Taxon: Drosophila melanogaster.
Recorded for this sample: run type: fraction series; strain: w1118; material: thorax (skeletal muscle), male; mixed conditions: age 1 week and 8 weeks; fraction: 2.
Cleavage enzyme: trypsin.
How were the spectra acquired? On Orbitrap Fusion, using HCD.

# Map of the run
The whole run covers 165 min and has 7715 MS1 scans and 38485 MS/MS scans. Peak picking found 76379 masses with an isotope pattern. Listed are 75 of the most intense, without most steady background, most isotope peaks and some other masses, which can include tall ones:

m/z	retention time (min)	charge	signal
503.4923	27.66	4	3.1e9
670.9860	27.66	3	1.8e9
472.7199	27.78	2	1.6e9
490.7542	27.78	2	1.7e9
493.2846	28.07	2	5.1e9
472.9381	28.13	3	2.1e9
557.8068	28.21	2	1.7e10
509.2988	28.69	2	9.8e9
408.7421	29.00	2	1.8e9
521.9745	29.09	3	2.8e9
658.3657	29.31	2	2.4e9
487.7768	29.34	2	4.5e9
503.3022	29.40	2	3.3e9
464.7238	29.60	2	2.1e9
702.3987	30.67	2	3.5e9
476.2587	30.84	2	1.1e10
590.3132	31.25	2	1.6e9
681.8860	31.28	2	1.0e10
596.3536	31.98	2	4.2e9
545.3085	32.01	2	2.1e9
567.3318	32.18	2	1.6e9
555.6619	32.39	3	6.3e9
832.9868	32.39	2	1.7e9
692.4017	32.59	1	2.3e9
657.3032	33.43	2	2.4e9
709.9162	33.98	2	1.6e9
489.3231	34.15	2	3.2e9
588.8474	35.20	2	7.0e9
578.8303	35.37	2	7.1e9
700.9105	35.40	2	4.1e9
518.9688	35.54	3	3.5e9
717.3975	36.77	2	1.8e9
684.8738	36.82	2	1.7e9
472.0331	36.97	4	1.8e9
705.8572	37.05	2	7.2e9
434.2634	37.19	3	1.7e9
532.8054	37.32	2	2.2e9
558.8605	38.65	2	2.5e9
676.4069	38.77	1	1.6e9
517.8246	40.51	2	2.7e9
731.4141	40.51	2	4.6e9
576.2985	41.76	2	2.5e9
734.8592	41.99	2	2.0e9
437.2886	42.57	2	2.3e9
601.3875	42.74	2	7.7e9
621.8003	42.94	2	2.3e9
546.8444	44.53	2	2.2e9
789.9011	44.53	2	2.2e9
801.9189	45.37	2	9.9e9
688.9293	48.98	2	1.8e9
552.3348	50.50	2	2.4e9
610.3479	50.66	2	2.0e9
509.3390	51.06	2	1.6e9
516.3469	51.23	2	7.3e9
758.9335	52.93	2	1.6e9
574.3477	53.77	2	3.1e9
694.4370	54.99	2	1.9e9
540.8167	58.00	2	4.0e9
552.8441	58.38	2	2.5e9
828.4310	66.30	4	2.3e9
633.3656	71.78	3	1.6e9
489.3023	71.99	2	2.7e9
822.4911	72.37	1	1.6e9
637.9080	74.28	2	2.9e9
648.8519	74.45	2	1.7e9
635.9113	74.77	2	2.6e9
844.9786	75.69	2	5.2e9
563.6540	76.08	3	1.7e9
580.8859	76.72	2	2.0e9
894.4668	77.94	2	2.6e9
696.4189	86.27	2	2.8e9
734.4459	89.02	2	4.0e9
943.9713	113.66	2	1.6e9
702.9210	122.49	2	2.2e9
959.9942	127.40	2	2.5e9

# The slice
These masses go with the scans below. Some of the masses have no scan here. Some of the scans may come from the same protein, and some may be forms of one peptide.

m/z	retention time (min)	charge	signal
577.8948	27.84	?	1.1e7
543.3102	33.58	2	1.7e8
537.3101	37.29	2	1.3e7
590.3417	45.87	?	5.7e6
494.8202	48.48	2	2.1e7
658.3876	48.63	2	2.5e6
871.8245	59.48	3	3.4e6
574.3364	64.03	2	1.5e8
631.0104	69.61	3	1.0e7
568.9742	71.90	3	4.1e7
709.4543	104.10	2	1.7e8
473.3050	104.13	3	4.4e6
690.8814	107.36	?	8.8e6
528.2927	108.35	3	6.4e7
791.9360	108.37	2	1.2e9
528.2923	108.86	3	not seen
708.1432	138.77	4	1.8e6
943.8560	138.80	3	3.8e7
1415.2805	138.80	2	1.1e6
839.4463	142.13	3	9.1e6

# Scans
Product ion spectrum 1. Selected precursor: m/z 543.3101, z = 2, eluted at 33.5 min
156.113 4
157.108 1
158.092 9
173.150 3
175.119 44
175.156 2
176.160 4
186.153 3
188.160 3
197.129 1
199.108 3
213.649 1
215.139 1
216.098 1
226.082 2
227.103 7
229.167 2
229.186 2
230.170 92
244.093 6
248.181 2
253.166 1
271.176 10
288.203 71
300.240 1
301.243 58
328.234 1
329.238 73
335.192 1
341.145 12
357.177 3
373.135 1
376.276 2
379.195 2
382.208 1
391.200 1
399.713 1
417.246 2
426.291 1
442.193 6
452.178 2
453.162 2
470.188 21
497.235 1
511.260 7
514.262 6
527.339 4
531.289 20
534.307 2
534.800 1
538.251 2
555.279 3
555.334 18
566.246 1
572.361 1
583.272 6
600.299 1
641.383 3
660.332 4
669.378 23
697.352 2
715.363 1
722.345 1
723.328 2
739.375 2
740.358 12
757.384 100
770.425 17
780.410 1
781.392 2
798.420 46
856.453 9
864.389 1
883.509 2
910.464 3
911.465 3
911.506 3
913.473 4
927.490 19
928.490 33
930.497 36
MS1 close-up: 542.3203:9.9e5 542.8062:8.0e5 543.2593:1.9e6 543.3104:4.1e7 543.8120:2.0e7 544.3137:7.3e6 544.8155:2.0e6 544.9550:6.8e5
Suggested sequence: [+229.1629]-VPENEIR (99%)
Assignments: 757.38 = y6, 230.17 = cleaved tag, 329.24 = b1, 288.20 = y2, 301.24 = a1, 798.42 = b5, 175.12 = y1, 669.38 = b4, 470.19 = PENE internal, 531.29 = y4, 555.33 = b3, 770.43 = a5, 341.15 = PEN internal, 740.36 = y6-NH3, 271.18 = y2-NH3, 158.09 = y1-NH3, 227.10 = PE internal, 244.09 = EN internal, 514.26 = y4-NH3, 583.27 = PENEI internal, 527.34 = a3, 660.33 = y5, 641.38 = a4, 199.11 = PE-CO internal, 911.51 = b6, 357.18 = NEI internal, 417.25 = y3, 226.08 = EN-H2O internal, 379.20 = y6²⁺, 534.31 = prec-H2O²⁺, 883.51 = a6, 739.38 = y6-H2O, 781.39 = b5-NH3, 373.14 = ENE internal, 426.29 = b2, 534.80 = prec-NH3²⁺, 216.10 = EN-CO internal, 780.41 = b5-H2O, 157.11 = y1-H2O

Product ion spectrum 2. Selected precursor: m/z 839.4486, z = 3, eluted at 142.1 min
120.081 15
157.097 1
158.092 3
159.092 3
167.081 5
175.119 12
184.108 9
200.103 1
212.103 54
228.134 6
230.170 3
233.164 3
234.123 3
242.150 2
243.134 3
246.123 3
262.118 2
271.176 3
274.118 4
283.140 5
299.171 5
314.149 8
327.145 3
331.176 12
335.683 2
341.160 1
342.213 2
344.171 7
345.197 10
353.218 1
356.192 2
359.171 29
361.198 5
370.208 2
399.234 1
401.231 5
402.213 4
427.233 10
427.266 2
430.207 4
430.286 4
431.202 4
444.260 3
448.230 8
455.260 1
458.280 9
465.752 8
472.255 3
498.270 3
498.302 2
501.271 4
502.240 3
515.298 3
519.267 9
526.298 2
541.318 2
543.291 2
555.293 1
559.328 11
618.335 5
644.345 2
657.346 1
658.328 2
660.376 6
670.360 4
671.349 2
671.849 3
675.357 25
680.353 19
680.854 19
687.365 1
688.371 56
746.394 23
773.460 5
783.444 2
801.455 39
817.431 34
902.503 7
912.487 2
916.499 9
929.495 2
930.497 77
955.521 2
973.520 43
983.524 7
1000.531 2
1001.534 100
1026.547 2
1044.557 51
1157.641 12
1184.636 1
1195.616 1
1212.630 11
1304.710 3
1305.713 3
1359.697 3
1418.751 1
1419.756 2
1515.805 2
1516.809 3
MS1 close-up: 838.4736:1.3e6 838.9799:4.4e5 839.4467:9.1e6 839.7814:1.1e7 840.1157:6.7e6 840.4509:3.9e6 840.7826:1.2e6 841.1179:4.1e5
Suggested sequence: [+229.1629]-DITELEAPNFIAGVAAGVASWR (99%)
Assignments: 1001.53 = b7, 930.50 = b6, 688.37 = b4, 212.10 = PN internal, 1044.56 = y11, 973.52 = y10, 801.46 = b5, 817.43 = y8, 359.17 = PNF internal, 675.36 = y6, 746.39 = y7, 120.08 = imm(F), 175.12 = y1, 1157.64 = y12, 559.33 = b3, 1212.63 = b9, 345.20 = b1, 916.50 = y9, 458.28 = b2, 519.27 = y4, 184.11 = PN-CO internal, 448.23 = y3, 902.50 = a6, 983.52 = b7-H2O, 344.17 = y2-NH3, 660.38 = a4, 228.13 = AGV internal, 283.14 = APN internal, 773.46 = a5, 299.17 = AGVA internal, 618.34 = y5, 361.20 = y2, 430.21 = APNF internal, 431.20 = y3-NH3, 430.29 = a2, 274.12 = SW internal, 670.36 = b4-H2O, 502.24 = y4-NH3, 243.13 = EL internal, 159.09 = imm(W), 1359.70 = b10, 1305.71 = y13+i, 1516.81 = y15+i, 472.26 = PNFI internal, 1304.71 = y13, 158.09 = y1-NH3, 234.12 = NF-CO internal, 246.12 = SW-CO internal, 230.17 = cleaved tag, 541.32 = b3-H2O, 912.49 = b6-H2O, 1515.81 = y15, 242.15 = IAG internal, 658.33 = y6-NH3, 262.12 = NF internal, 543.29 = PNFIA internal, 1026.55 = y11-H2O, 1419.76 = y14+i, 783.44 = b5-H2O, 644.35 = y13-NH3²⁺, 157.10 = GV internal, 200.10 = AAG internal, 1184.64 = a9, 657.35 = y6-H2O, 1418.75 = y14

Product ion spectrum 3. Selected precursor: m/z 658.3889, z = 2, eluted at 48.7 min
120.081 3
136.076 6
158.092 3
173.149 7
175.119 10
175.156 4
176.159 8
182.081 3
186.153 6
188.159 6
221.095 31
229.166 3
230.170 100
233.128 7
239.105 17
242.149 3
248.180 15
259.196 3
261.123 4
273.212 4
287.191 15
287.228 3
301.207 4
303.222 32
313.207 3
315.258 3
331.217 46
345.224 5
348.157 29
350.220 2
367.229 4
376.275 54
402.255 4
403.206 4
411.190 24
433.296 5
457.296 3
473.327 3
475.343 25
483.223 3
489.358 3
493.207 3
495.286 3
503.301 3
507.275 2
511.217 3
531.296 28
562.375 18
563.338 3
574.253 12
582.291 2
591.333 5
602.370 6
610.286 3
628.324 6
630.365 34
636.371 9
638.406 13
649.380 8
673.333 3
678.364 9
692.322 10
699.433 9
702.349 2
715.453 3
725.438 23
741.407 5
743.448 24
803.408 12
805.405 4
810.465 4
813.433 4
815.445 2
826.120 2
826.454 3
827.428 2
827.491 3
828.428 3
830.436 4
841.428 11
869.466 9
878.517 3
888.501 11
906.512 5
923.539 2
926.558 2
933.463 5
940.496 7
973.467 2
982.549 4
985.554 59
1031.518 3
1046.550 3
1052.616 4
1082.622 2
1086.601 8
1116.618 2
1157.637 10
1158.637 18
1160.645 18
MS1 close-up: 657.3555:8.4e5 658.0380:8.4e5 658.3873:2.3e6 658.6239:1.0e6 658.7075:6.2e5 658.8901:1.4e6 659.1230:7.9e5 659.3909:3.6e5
Suggested sequence: [+229.1629]-TPYSYVK[+229.1629] (90%)
Assignments: 230.17 = cleaved tag, 985.55 = y6, 376.28 = y1, 331.22 = b1, 303.22 = a1, 348.16 = PYS internal, 475.34 = y2, 725.44 = y4, 638.41 = y3, 841.43 = b5, 888.50 = y5, 678.36 = b4, 649.38 = prec-H2O²⁺, 940.50 = b6, 136.08 = imm(Y), 591.33 = b3, 813.43 = a5, 563.34 = a3, 511.22 = PYSY internal, 610.29 = PYSYV internal

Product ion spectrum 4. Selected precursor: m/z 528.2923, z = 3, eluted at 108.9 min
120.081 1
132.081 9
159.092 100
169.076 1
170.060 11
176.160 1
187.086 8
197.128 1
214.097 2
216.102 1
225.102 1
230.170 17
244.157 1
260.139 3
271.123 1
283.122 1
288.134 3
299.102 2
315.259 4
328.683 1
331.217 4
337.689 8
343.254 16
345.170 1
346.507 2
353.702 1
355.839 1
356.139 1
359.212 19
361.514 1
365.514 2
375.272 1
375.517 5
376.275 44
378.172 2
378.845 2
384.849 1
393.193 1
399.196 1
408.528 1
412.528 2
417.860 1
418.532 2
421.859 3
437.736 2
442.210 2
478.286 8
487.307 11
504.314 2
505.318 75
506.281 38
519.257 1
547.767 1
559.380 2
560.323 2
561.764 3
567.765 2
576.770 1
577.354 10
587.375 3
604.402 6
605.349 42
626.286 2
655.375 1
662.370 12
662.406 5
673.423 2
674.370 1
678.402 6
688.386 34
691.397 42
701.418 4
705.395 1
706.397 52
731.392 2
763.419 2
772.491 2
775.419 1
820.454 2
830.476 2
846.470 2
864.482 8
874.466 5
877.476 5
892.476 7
Suggested sequence: [+229.1629]-EFVTWWEK[+229.1629] (99%)
Assignments: 159.09 = imm(W), 505.32 = y2, 706.40 = b4, 376.28 = y1, 605.35 = b3, 691.40 = y3, 506.28 = b2, 688.39 = b4-H2O, 359.21 = b1, 230.17 = cleaved tag, 487.31 = y2-H2O, 577.35 = a3, 337.69 = y3-NH3²⁺, 478.29 = a2, 864.48 = a5, 892.48 = b5, 678.40 = a4, 874.47 = b5-H2O, 877.48 = y4, 331.22 = a1, 288.13 = TW internal, 260.14 = TW-CO internal, 244.16 = y2-H2O²⁺, 120.08 = imm(F), 674.37 = y3-NH3

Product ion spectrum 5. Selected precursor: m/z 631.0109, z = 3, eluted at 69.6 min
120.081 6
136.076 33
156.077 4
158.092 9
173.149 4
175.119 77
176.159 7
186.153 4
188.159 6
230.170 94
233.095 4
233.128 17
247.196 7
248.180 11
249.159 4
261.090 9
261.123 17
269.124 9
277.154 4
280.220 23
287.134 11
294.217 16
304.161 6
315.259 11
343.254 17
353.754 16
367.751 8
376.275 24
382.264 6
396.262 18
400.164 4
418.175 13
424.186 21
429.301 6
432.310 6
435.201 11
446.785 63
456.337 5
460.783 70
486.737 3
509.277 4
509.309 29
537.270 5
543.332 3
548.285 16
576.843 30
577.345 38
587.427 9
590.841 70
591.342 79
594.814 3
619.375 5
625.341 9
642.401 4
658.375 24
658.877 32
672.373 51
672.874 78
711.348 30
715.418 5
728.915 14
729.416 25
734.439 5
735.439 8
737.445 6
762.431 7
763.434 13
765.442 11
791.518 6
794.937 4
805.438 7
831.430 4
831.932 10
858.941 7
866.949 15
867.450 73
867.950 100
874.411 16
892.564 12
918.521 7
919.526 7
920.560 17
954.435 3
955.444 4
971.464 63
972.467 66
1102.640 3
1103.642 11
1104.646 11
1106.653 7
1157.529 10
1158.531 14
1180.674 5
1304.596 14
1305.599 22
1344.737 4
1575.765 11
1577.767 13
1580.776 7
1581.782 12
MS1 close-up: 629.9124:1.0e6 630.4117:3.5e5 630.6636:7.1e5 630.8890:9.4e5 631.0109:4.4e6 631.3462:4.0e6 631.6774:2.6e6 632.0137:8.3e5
Suggested sequence: [+229.1629]-K[+229.1629]FGEPYYIMER (99%)
Assignments: 230.17 = cleaved tag, 591.34 = b6²⁺+i, 672.87 = b7²⁺+i, 175.12 = y1, 460.78 = b4²⁺, 590.84 = b6²⁺, 972.47 = y7+i, 971.46 = y7, 672.37 = b7²⁺, 136.08 = imm(Y), 711.35 = y5, 509.31 = b5²⁺, 729.42 = b8²⁺+i, 1305.60 = y10+i, 424.19 = PYY internal, 396.26 = b3²⁺, 920.56 = b4, 874.41 = y6, 294.22 = b1²⁺, 548.29 = y4, 728.92 = b8²⁺, 1158.53 = y9+i, 1304.60 = y10, 418.18 = y3-NH3, 892.56 = a4, 435.20 = y3, 287.13 = y2-NH3, 1157.53 = y9, 587.43 = b1, 158.09 = y1-NH3, 625.34 = prec-NH3³⁺, 367.75 = b2²⁺, 120.08 = imm(F), 791.52 = b3, 304.16 = y2, 537.27 = PYYI internal, 1180.67 = b6, 955.44 = y7-NH3+i, 954.44 = y7-NH3

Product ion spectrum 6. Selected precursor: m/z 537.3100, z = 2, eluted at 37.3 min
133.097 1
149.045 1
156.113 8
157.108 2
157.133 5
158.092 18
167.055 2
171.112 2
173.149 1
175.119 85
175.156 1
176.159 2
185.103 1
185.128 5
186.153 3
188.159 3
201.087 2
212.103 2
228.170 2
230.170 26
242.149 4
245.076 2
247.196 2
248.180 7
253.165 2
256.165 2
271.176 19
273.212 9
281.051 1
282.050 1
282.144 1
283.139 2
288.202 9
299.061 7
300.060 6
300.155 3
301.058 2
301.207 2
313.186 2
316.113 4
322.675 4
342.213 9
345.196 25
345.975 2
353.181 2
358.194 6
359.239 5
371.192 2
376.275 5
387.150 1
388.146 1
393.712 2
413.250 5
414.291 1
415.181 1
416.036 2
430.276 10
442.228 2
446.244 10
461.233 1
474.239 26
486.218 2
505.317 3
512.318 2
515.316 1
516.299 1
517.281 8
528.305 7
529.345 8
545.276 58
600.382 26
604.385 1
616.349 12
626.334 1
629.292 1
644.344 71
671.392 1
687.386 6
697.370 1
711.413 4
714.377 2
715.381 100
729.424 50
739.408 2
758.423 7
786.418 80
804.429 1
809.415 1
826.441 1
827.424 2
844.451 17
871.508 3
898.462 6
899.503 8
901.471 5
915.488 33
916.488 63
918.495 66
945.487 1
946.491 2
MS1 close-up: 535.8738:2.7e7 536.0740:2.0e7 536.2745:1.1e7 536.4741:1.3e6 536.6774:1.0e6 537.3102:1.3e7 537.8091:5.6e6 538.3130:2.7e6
Suggested sequence: [+229.1629]-DEAVAALR (99%)
Assignments: 715.38 = b5, 175.12 = y1, 786.42 = b6, 644.34 = b4, 545.28 = b3, 729.42 = y7, 230.17 = cleaved tag, 600.38 = y6, 474.24 = b2, 345.20 = b1, 271.18 = y2-NH3, 158.09 = y1-NH3, 616.35 = a4, 446.24 = a2, 430.28 = y4, 288.20 = y2, 342.21 = y3-NH3, 899.50 = b7, 517.28 = a3, 529.35 = y5, 528.31 = prec-H2O²⁺, 758.42 = a6, 687.39 = a5, 157.13 = AL-CO internal, 359.24 = y3, 413.25 = y4-NH3, 185.13 = AL internal, 711.41 = y7-H2O, 242.15 = AVA internal, 871.51 = a7, 300.16 = EAV internal, 157.11 = y1-H2O, 313.19 = AVAA internal, 256.17 = AAL internal, 201.09 = EA internal, 371.19 = EAVA internal, 512.32 = y5-NH3, 171.11 = AV internal, 282.14 = EAV-H2O internal, 697.37 = b5-H2O, 626.33 = b4-H2O

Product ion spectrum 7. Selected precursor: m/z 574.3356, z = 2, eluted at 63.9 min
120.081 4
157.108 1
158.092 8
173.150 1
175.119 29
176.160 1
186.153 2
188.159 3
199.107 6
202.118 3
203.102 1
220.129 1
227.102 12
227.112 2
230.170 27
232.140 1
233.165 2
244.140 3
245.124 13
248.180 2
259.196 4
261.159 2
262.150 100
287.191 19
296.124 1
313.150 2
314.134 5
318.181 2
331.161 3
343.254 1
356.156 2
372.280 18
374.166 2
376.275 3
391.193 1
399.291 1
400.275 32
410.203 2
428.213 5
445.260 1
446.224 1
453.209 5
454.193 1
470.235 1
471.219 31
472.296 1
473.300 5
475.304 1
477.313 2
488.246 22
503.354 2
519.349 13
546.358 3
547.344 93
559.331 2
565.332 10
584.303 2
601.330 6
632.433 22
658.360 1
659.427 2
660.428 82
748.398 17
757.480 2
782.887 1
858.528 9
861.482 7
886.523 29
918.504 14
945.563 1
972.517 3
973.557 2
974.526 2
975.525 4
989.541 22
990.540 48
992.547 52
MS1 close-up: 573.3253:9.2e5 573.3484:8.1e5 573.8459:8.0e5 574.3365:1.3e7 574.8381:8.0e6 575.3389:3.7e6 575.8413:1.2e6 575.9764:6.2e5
Suggested sequence: [+229.1629]-GIFIPESR (99%)
Assignments: 262.15 = y2, 547.34 = b3, 660.43 = b4, 400.28 = b2, 471.22 = y4-NH3, 175.12 = y1, 886.52 = b6, 230.17 = cleaved tag, 632.43 = a4, 488.25 = y4, 287.19 = b1, 372.28 = a2, 748.40 = y6, 245.12 = y2-NH3, 519.35 = a3, 227.10 = PE internal, 565.33 = prec-H2O²⁺, 858.53 = a6, 158.09 = y1-NH3, 861.48 = y7, 601.33 = y5, 199.11 = PE-CO internal, 314.13 = PES internal, 259.20 = a1, 120.08 = imm(F), 244.14 = y2-H2O, 757.48 = b5, 261.16 = IF internal, 233.17 = IF-CO internal, 973.56 = b7, 374.17 = y3-NH3, 584.30 = y5-NH3, 470.24 = y4-H2O, 157.11 = y1-H2O, 391.19 = y3, 296.12 = PES-H2O internal, 945.56 = a7

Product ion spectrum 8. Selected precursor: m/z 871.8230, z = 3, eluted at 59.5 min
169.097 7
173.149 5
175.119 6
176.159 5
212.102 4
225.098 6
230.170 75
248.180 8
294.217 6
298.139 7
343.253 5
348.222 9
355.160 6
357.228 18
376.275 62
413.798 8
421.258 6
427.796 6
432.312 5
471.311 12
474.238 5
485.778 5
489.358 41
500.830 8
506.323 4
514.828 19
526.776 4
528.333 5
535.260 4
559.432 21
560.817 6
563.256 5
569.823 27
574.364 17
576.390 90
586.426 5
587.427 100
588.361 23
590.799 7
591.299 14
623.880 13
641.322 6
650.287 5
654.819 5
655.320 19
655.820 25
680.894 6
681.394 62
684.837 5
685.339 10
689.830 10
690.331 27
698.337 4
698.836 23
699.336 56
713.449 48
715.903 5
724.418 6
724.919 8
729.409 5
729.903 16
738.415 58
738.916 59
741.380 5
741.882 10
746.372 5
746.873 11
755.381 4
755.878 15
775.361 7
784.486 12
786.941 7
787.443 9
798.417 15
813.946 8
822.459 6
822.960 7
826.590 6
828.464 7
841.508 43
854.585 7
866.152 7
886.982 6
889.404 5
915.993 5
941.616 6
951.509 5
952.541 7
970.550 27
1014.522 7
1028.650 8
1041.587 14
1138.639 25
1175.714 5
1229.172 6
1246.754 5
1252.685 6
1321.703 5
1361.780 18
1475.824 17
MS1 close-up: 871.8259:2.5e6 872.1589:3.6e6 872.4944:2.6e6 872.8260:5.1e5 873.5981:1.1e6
Suggested sequence: [+229.1629]-K[+229.1629]PGLSSFADNPAEGAHSIK[+229.1629] (99%)
Assignments: 587.43 = b1, 576.39 = y3, 230.17 = cleaved tag, 681.39 = b9²⁺, 376.28 = y1, 738.92 = b10²⁺+i, 738.42 = b10²⁺, 713.45 = y4, 841.51 = y6, 489.36 = y2, 970.55 = y7, 569.82 = y9²⁺, 1138.64 = y9, 588.36 = b7²⁺, 559.43 = a1, 514.83 = b6²⁺, 1361.78 = b9, 357.23 = y4²⁺, 1475.82 = b10, 729.90 = b10-NH3²⁺, 1041.59 = y8, 623.88 = b8²⁺, 784.49 = y5, 471.31 = b5²⁺, 787.44 = b11²⁺+i, 348.22 = y4-H2O²⁺, 1028.65 = b6, 813.95 = b12-NH3²⁺, 298.14 = PAE internal, 822.96 = b12²⁺+i, 952.54 = y7-H2O, 169.10 = PA internal, 854.59 = b4, 786.94 = b11²⁺, 866.15 = prec-NH3³⁺, 421.26 = y6²⁺, 225.10 = HS internal, 1252.69 = y10, 826.59 = a4, 427.80 = b4²⁺, 941.62 = b5, 355.16 = PAEG internal, 560.82 = y9-H2O²⁺, 822.46 = b12²⁺, 294.22 = b1²⁺, 886.98 = b13²⁺, 1175.71 = b7, 729.41 = b10-H2O²⁺, 1246.75 = b8, 563.26 = PAEGAH internal, 485.78 = y7²⁺, 212.10 = NP internal

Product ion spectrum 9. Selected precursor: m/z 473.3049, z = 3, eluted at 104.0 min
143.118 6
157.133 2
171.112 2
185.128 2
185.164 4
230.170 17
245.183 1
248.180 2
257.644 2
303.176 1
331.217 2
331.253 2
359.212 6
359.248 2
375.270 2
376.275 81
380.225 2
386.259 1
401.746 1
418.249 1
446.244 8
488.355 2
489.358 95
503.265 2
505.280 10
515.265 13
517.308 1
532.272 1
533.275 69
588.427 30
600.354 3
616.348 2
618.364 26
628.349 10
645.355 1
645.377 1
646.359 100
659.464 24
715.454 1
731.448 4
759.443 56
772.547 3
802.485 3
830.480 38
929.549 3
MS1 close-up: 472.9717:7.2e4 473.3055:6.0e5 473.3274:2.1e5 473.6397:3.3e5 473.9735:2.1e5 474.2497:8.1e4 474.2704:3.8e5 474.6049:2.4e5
Suggested sequence: [+229.1629]-ESSILAVLK[+229.1629] (99%)
Assignments: 646.36 = b4, 489.36 = y2, 376.28 = y1, 533.28 = b3, 759.44 = b5, 830.48 = b6, 588.43 = y3, 618.36 = a4, 659.46 = y4, 230.17 = cleaved tag, 515.27 = b3-H2O, 628.35 = b4-H2O, 505.28 = a3, 446.24 = b2, 359.21 = b1, 143.12 = AV-CO internal, 731.45 = a5, 929.55 = b7, 772.55 = y5, 802.49 = a6, 185.13 = LA internal, 171.11 = AV internal, 359.25 = y1-NH3, 157.13 = LA-CO internal, 331.22 = a1, 418.25 = a2, 245.18 = y2²⁺

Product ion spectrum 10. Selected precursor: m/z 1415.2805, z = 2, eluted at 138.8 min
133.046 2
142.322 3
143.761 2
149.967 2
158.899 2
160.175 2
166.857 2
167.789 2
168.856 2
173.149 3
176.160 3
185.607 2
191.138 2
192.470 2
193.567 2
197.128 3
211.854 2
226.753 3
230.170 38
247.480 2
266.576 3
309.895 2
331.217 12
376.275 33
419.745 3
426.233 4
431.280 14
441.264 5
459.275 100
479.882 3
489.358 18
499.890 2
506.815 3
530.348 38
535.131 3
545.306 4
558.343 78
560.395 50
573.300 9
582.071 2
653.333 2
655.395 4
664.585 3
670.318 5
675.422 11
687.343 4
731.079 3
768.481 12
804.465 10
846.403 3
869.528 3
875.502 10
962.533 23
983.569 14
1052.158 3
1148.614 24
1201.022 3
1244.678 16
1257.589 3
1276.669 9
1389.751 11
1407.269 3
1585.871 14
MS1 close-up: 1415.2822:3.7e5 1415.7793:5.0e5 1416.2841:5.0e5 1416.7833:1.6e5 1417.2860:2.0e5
Suggested sequence: [+229.1629]-TQVPLTNFNPVLQWSAEDALK[+229.1629] (99%)
Assignments: 459.28 = b2, 558.34 = b3, 560.40 = y3, 230.17 = cleaved tag, 530.35 = a3, 376.28 = y1, 1148.61 = y8, 962.53 = y7, 489.36 = y2, 1244.68 = b9, 1585.87 = y12, 431.28 = a2, 983.57 = b7, 331.22 = b1, 768.48 = b5, 1389.75 = y10, 675.42 = y4, 875.50 = y6, 804.47 = y5, 1276.67 = y9, 573.30 = PLTNF internal, 441.26 = b2-H2O, 687.34 = PLTNFN internal, 426.23 = PLTN internal, 655.40 = b4, 869.53 = b6, 197.13 = VP internal

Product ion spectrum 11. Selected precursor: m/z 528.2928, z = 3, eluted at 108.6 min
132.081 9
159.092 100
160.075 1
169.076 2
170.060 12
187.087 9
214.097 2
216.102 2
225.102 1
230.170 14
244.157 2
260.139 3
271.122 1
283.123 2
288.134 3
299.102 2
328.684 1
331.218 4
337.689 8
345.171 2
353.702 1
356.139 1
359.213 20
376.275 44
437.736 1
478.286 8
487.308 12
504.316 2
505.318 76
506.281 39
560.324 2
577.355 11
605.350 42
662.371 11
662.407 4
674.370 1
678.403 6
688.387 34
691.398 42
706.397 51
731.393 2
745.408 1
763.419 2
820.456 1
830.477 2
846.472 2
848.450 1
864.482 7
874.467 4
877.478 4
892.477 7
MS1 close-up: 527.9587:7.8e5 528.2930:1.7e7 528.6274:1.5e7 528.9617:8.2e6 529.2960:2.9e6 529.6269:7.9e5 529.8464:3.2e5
The same precursor as scan 4 and at about the same time. Recurring here: that scan's b2, b3, b4, b5, y1, y2, y3 and y4.
Suggested sequence: [+229.1629]-EFVTWWEK[+229.1629] (99%)
Assignments: 159.09 = imm(W), 505.32 = y2, 706.40 = b4, 376.28 = y1, 605.35 = b3, 691.40 = y3, 506.28 = b2, 688.39 = b4-H2O, 359.21 = b1, 230.17 = cleaved tag, 487.31 = y2-H2O, 577.36 = a3, 478.29 = a2, 337.69 = y3-NH3²⁺, 864.48 = a5, 892.48 = b5, 678.40 = a4, 874.47 = b5-H2O, 331.22 = a1, 877.48 = y4, 260.14 = TW-CO internal, 288.13 = TW internal, 244.16 = y2-H2O²⁺, 674.37 = y3-NH3

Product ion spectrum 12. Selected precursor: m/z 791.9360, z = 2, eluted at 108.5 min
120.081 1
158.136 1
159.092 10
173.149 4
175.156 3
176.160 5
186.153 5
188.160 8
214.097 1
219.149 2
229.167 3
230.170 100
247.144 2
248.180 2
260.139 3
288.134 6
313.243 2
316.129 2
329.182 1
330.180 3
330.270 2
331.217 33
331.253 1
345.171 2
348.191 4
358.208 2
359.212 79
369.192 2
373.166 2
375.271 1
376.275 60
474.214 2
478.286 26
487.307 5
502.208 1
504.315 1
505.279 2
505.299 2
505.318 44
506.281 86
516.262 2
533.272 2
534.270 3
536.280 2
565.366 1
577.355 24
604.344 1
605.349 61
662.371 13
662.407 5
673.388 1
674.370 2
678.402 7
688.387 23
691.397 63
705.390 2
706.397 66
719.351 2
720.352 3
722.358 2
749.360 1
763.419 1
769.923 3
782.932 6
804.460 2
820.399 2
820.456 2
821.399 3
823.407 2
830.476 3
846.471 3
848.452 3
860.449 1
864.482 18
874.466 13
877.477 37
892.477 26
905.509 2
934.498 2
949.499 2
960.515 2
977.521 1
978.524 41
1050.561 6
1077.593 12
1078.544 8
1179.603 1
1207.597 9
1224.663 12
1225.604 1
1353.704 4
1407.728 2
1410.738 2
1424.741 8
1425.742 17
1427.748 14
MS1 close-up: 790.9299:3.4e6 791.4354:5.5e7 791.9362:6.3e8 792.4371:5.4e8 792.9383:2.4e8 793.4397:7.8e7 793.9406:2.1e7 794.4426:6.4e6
The same neutral mass as scan 11, at another charge and at about the same time. Recurring here: scan 11's b2, b3, b4, b5, y1, y2, y3 and y4.
Suggested sequence: [+229.1629]-EFVTWWEK[+229.1629] (99%)
Assignments: 230.17 = cleaved tag, 506.28 = b2, 359.21 = b1, 706.40 = b4, 691.40 = y3, 605.35 = b3, 376.28 = y1, 505.32 = y2, 978.52 = y5, 877.48 = y4, 331.22 = a1, 892.48 = b5, 478.29 = a2, 577.36 = a3, 688.39 = b4-H2O, 864.48 = a5, 874.47 = b5-H2O, 1077.59 = y6, 1224.66 = y7, 159.09 = imm(W), 1207.60 = b7, 678.40 = a4, 288.13 = TW internal, 782.93 = prec-H2O²⁺, 487.31 = y2-H2O, 348.19 = FVT internal, 534.27 = FVTW internal, 260.14 = TW-CO internal, 330.18 = FVT-H2O internal, 219.15 = FV-CO internal, 960.52 = y5-H2O, 247.14 = FV internal, 674.37 = y3-NH3, 345.17 = WW-CO internal, 474.21 = TWW internal, 373.17 = WW internal, 316.13 = WE internal, 120.08 = imm(F), 1179.60 = a7, 860.45 = y4-NH3, 673.39 = y3-H2O, 502.21 = WWE internal

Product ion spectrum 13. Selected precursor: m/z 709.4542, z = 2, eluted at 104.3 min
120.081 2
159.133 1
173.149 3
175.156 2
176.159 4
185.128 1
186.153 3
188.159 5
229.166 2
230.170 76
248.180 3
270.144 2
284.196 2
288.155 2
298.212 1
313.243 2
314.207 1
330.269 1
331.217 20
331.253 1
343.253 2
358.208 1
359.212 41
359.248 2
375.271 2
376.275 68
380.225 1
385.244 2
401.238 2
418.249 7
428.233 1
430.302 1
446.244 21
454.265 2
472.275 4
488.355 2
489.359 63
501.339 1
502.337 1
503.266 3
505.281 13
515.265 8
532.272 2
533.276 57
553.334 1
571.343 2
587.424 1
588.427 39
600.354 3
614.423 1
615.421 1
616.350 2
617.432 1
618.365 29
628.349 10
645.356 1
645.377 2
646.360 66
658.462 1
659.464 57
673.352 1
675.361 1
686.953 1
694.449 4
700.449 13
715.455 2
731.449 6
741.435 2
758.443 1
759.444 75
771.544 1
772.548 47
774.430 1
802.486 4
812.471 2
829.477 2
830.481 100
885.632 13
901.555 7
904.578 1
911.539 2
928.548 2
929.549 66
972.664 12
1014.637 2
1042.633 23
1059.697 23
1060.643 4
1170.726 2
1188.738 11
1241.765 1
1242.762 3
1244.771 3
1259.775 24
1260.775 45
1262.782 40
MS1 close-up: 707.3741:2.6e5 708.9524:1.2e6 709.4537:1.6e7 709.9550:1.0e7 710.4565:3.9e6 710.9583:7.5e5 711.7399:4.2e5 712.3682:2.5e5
Same neutral mass as scan 9, in a different charge state and at about the same time. The peaks in common include that scan's b5, b6, b7, y1, y2, y3, y4 and y5.
Suggested sequence: [+229.1629]-ESSILAVLK[+229.1629] (99%)
Assignments: 830.48 = b6, 230.17 = cleaved tag, 759.44 = b5, 376.28 = y1, 646.36 = b4, 929.55 = b7, 489.36 = y2, 659.46 = y4, 533.28 = b3, 772.55 = y5, 359.21 = b1, 588.43 = y3, 618.37 = a4, 1059.70 = y8, 1042.63 = b8, 446.24 = b2, 331.22 = a1, 700.45 = prec-H2O²⁺, 885.63 = y6, 505.28 = a3, 972.66 = y7, 628.35 = b4-H2O, 515.27 = b3-H2O, 418.25 = a2, 901.56 = a7, 731.45 = a5, 802.49 = a6, 812.47 = b6-H2O, 270.14 = SSI-H2O internal, 284.20 = LAV internal, 401.24 = SSIL internal, 911.54 = b7-H2O, 288.16 = SSI internal, 741.44 = b5-H2O, 385.24 = SILA internal, 1014.64 = a8, 359.25 = y1-NH3, 314.21 = SIL internal, 185.13 = LA internal, 298.21 = ILA internal, 428.23 = b2-H2O

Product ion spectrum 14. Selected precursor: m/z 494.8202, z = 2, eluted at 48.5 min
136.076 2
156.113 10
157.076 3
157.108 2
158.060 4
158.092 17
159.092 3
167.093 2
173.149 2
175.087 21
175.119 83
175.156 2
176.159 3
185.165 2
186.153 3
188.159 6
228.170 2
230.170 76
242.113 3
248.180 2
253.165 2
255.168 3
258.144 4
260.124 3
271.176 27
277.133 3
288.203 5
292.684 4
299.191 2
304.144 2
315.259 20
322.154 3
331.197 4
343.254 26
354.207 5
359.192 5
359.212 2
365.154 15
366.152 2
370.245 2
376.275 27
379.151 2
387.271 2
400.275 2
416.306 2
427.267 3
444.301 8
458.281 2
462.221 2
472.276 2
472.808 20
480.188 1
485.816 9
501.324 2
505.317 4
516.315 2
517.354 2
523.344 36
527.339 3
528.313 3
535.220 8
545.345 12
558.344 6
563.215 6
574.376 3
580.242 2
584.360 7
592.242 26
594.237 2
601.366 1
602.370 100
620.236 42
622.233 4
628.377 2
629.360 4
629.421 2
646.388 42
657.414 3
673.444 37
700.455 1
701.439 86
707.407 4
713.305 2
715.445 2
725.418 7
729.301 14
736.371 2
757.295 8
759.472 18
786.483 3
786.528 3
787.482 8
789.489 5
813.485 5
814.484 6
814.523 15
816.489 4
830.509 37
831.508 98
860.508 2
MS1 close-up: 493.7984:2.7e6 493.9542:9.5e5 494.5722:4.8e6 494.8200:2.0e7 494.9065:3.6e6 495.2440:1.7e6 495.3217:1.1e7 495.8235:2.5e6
Suggested sequence: not identified

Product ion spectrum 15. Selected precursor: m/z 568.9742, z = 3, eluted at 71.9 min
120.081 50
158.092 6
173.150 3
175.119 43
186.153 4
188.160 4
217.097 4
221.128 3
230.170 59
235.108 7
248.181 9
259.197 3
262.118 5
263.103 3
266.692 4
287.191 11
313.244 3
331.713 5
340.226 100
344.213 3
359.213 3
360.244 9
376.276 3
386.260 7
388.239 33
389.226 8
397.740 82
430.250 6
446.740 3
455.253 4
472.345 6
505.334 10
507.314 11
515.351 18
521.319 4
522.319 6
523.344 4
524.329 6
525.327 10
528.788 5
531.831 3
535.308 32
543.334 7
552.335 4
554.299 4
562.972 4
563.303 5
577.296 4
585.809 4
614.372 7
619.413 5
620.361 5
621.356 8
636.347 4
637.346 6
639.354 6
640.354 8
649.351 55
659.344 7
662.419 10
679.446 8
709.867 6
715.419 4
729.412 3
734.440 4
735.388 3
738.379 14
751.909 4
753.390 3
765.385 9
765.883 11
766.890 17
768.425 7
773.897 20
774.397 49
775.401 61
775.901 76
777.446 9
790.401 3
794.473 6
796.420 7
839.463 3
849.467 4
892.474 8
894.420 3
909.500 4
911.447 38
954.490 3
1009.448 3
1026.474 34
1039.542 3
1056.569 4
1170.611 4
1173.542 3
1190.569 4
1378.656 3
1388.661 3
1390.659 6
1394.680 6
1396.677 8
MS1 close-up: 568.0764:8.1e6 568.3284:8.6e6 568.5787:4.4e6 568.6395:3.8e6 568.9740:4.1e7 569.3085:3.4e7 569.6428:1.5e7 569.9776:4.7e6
Suggested sequence: [+229.1629]-GTFNFDDFK[+229.1629]R (99%)
Assignments: 340.23 = y3²⁺, 397.74 = y4²⁺, 230.17 = cleaved tag, 649.35 = b4, 120.08 = imm(F), 175.12 = y1, 911.45 = b6, 1026.47 = b7, 388.24 = b2, 535.31 = b3, 515.35 = y2-NH3, 507.31 = a3, 287.19 = b1, 662.42 = y3-NH3, 505.33 = FK[+229.1629] internal, 777.45 = y4-NH3, 360.24 = a2, 679.45 = y3, 621.36 = a4, 892.47 = y5-NH3, 389.23 = y4-NH3²⁺, 796.42 = b5, 659.34 = y8²⁺, 235.11 = FD-CO internal, 768.43 = a5, 794.47 = y4, 158.09 = y1-NH3, 709.87 = y9²⁺, 331.71 = y3-NH3²⁺, 620.36 = DFK[+229.1629] internal, 563.30 = prec-NH3³⁺, 262.12 = FN internal, 528.79 = y6²⁺, 909.50 = y5, 266.69 = y2²⁺, 585.81 = y7²⁺, 455.25 = y5²⁺, 562.97 = prec-H2O³⁺, 1170.61 = y7, 577.30 = y7-NH3²⁺, 1056.57 = y6, 894.42 = b6-NH3, 263.10 = FD internal, 259.20 = a1, 1009.45 = b7-NH3, 1173.54 = b8, 446.74 = y5-NH3²⁺, 735.39 = DDFK[+229.1629] internal, 1039.54 = y6-NH3

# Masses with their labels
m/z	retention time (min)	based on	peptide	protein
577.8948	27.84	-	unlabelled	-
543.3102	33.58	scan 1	[+229.1629]-VPENEIR	AP-2alpha
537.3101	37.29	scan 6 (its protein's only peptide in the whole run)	[+229.1629]-DEAVAALR	LD23868p (Q9W461) (rests on one peptide)
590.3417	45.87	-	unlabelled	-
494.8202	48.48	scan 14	unlabelled	-
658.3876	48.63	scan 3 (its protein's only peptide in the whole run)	[+229.1629]-TPYSYVK[+229.1629]	cmtr2 (rests on one peptide)
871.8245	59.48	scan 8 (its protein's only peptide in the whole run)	[+229.1629]-K[+229.1629]PGLSSFADNPAEGAHSIK[+229.1629]	NTPase (rests on one peptide)
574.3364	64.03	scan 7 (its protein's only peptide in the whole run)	[+229.1629]-GIFIPESR	FI18012p1 (E1JGK3) (rests on one peptide)
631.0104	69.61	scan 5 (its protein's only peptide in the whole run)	[+229.1629]-K[+229.1629]FGEPYYIMER	MTOR-associated protein MEAK7 (Q9VM22) (rests on one peptide)
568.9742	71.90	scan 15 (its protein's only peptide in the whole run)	[+229.1629]-GTFNFDDFK[+229.1629]R	eEF1gamma (rests on one peptide)
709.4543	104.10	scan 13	[+229.1629]-ESSILAVLK[+229.1629]	AP-2alpha
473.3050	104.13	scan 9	[+229.1629]-ESSILAVLK[+229.1629]	AP-2alpha
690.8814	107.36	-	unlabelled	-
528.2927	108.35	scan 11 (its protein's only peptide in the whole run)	[+229.1629]-EFVTWWEK[+229.1629]	ND-B22 (rests on one peptide)
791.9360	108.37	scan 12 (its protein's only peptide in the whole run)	[+229.1629]-EFVTWWEK[+229.1629]	ND-B22 (rests on one peptide)
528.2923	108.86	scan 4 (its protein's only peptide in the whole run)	[+229.1629]-EFVTWWEK[+229.1629]	ND-B22 (rests on one peptide)
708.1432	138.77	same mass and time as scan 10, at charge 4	[+229.1629]-TQVPLTNFNPVLQWSAEDALK[+229.1629]	AP-2alpha
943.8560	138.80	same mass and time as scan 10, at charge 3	[+229.1629]-TQVPLTNFNPVLQWSAEDALK[+229.1629]	AP-2alpha
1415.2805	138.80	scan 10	[+229.1629]-TQVPLTNFNPVLQWSAEDALK[+229.1629]	AP-2alpha
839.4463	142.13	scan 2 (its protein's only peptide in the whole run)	[+229.1629]-DITELEAPNFIAGVAAGVASWR	PSMG1 (rests on one peptide)

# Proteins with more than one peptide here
- Scans 1, 9, 10 and 13: 3 peptides of AP-2 complex subunit alpha (AP-2alpha, P91926). These scans cover residues 609-617, 624-630 and 747-767 of its 940 residues.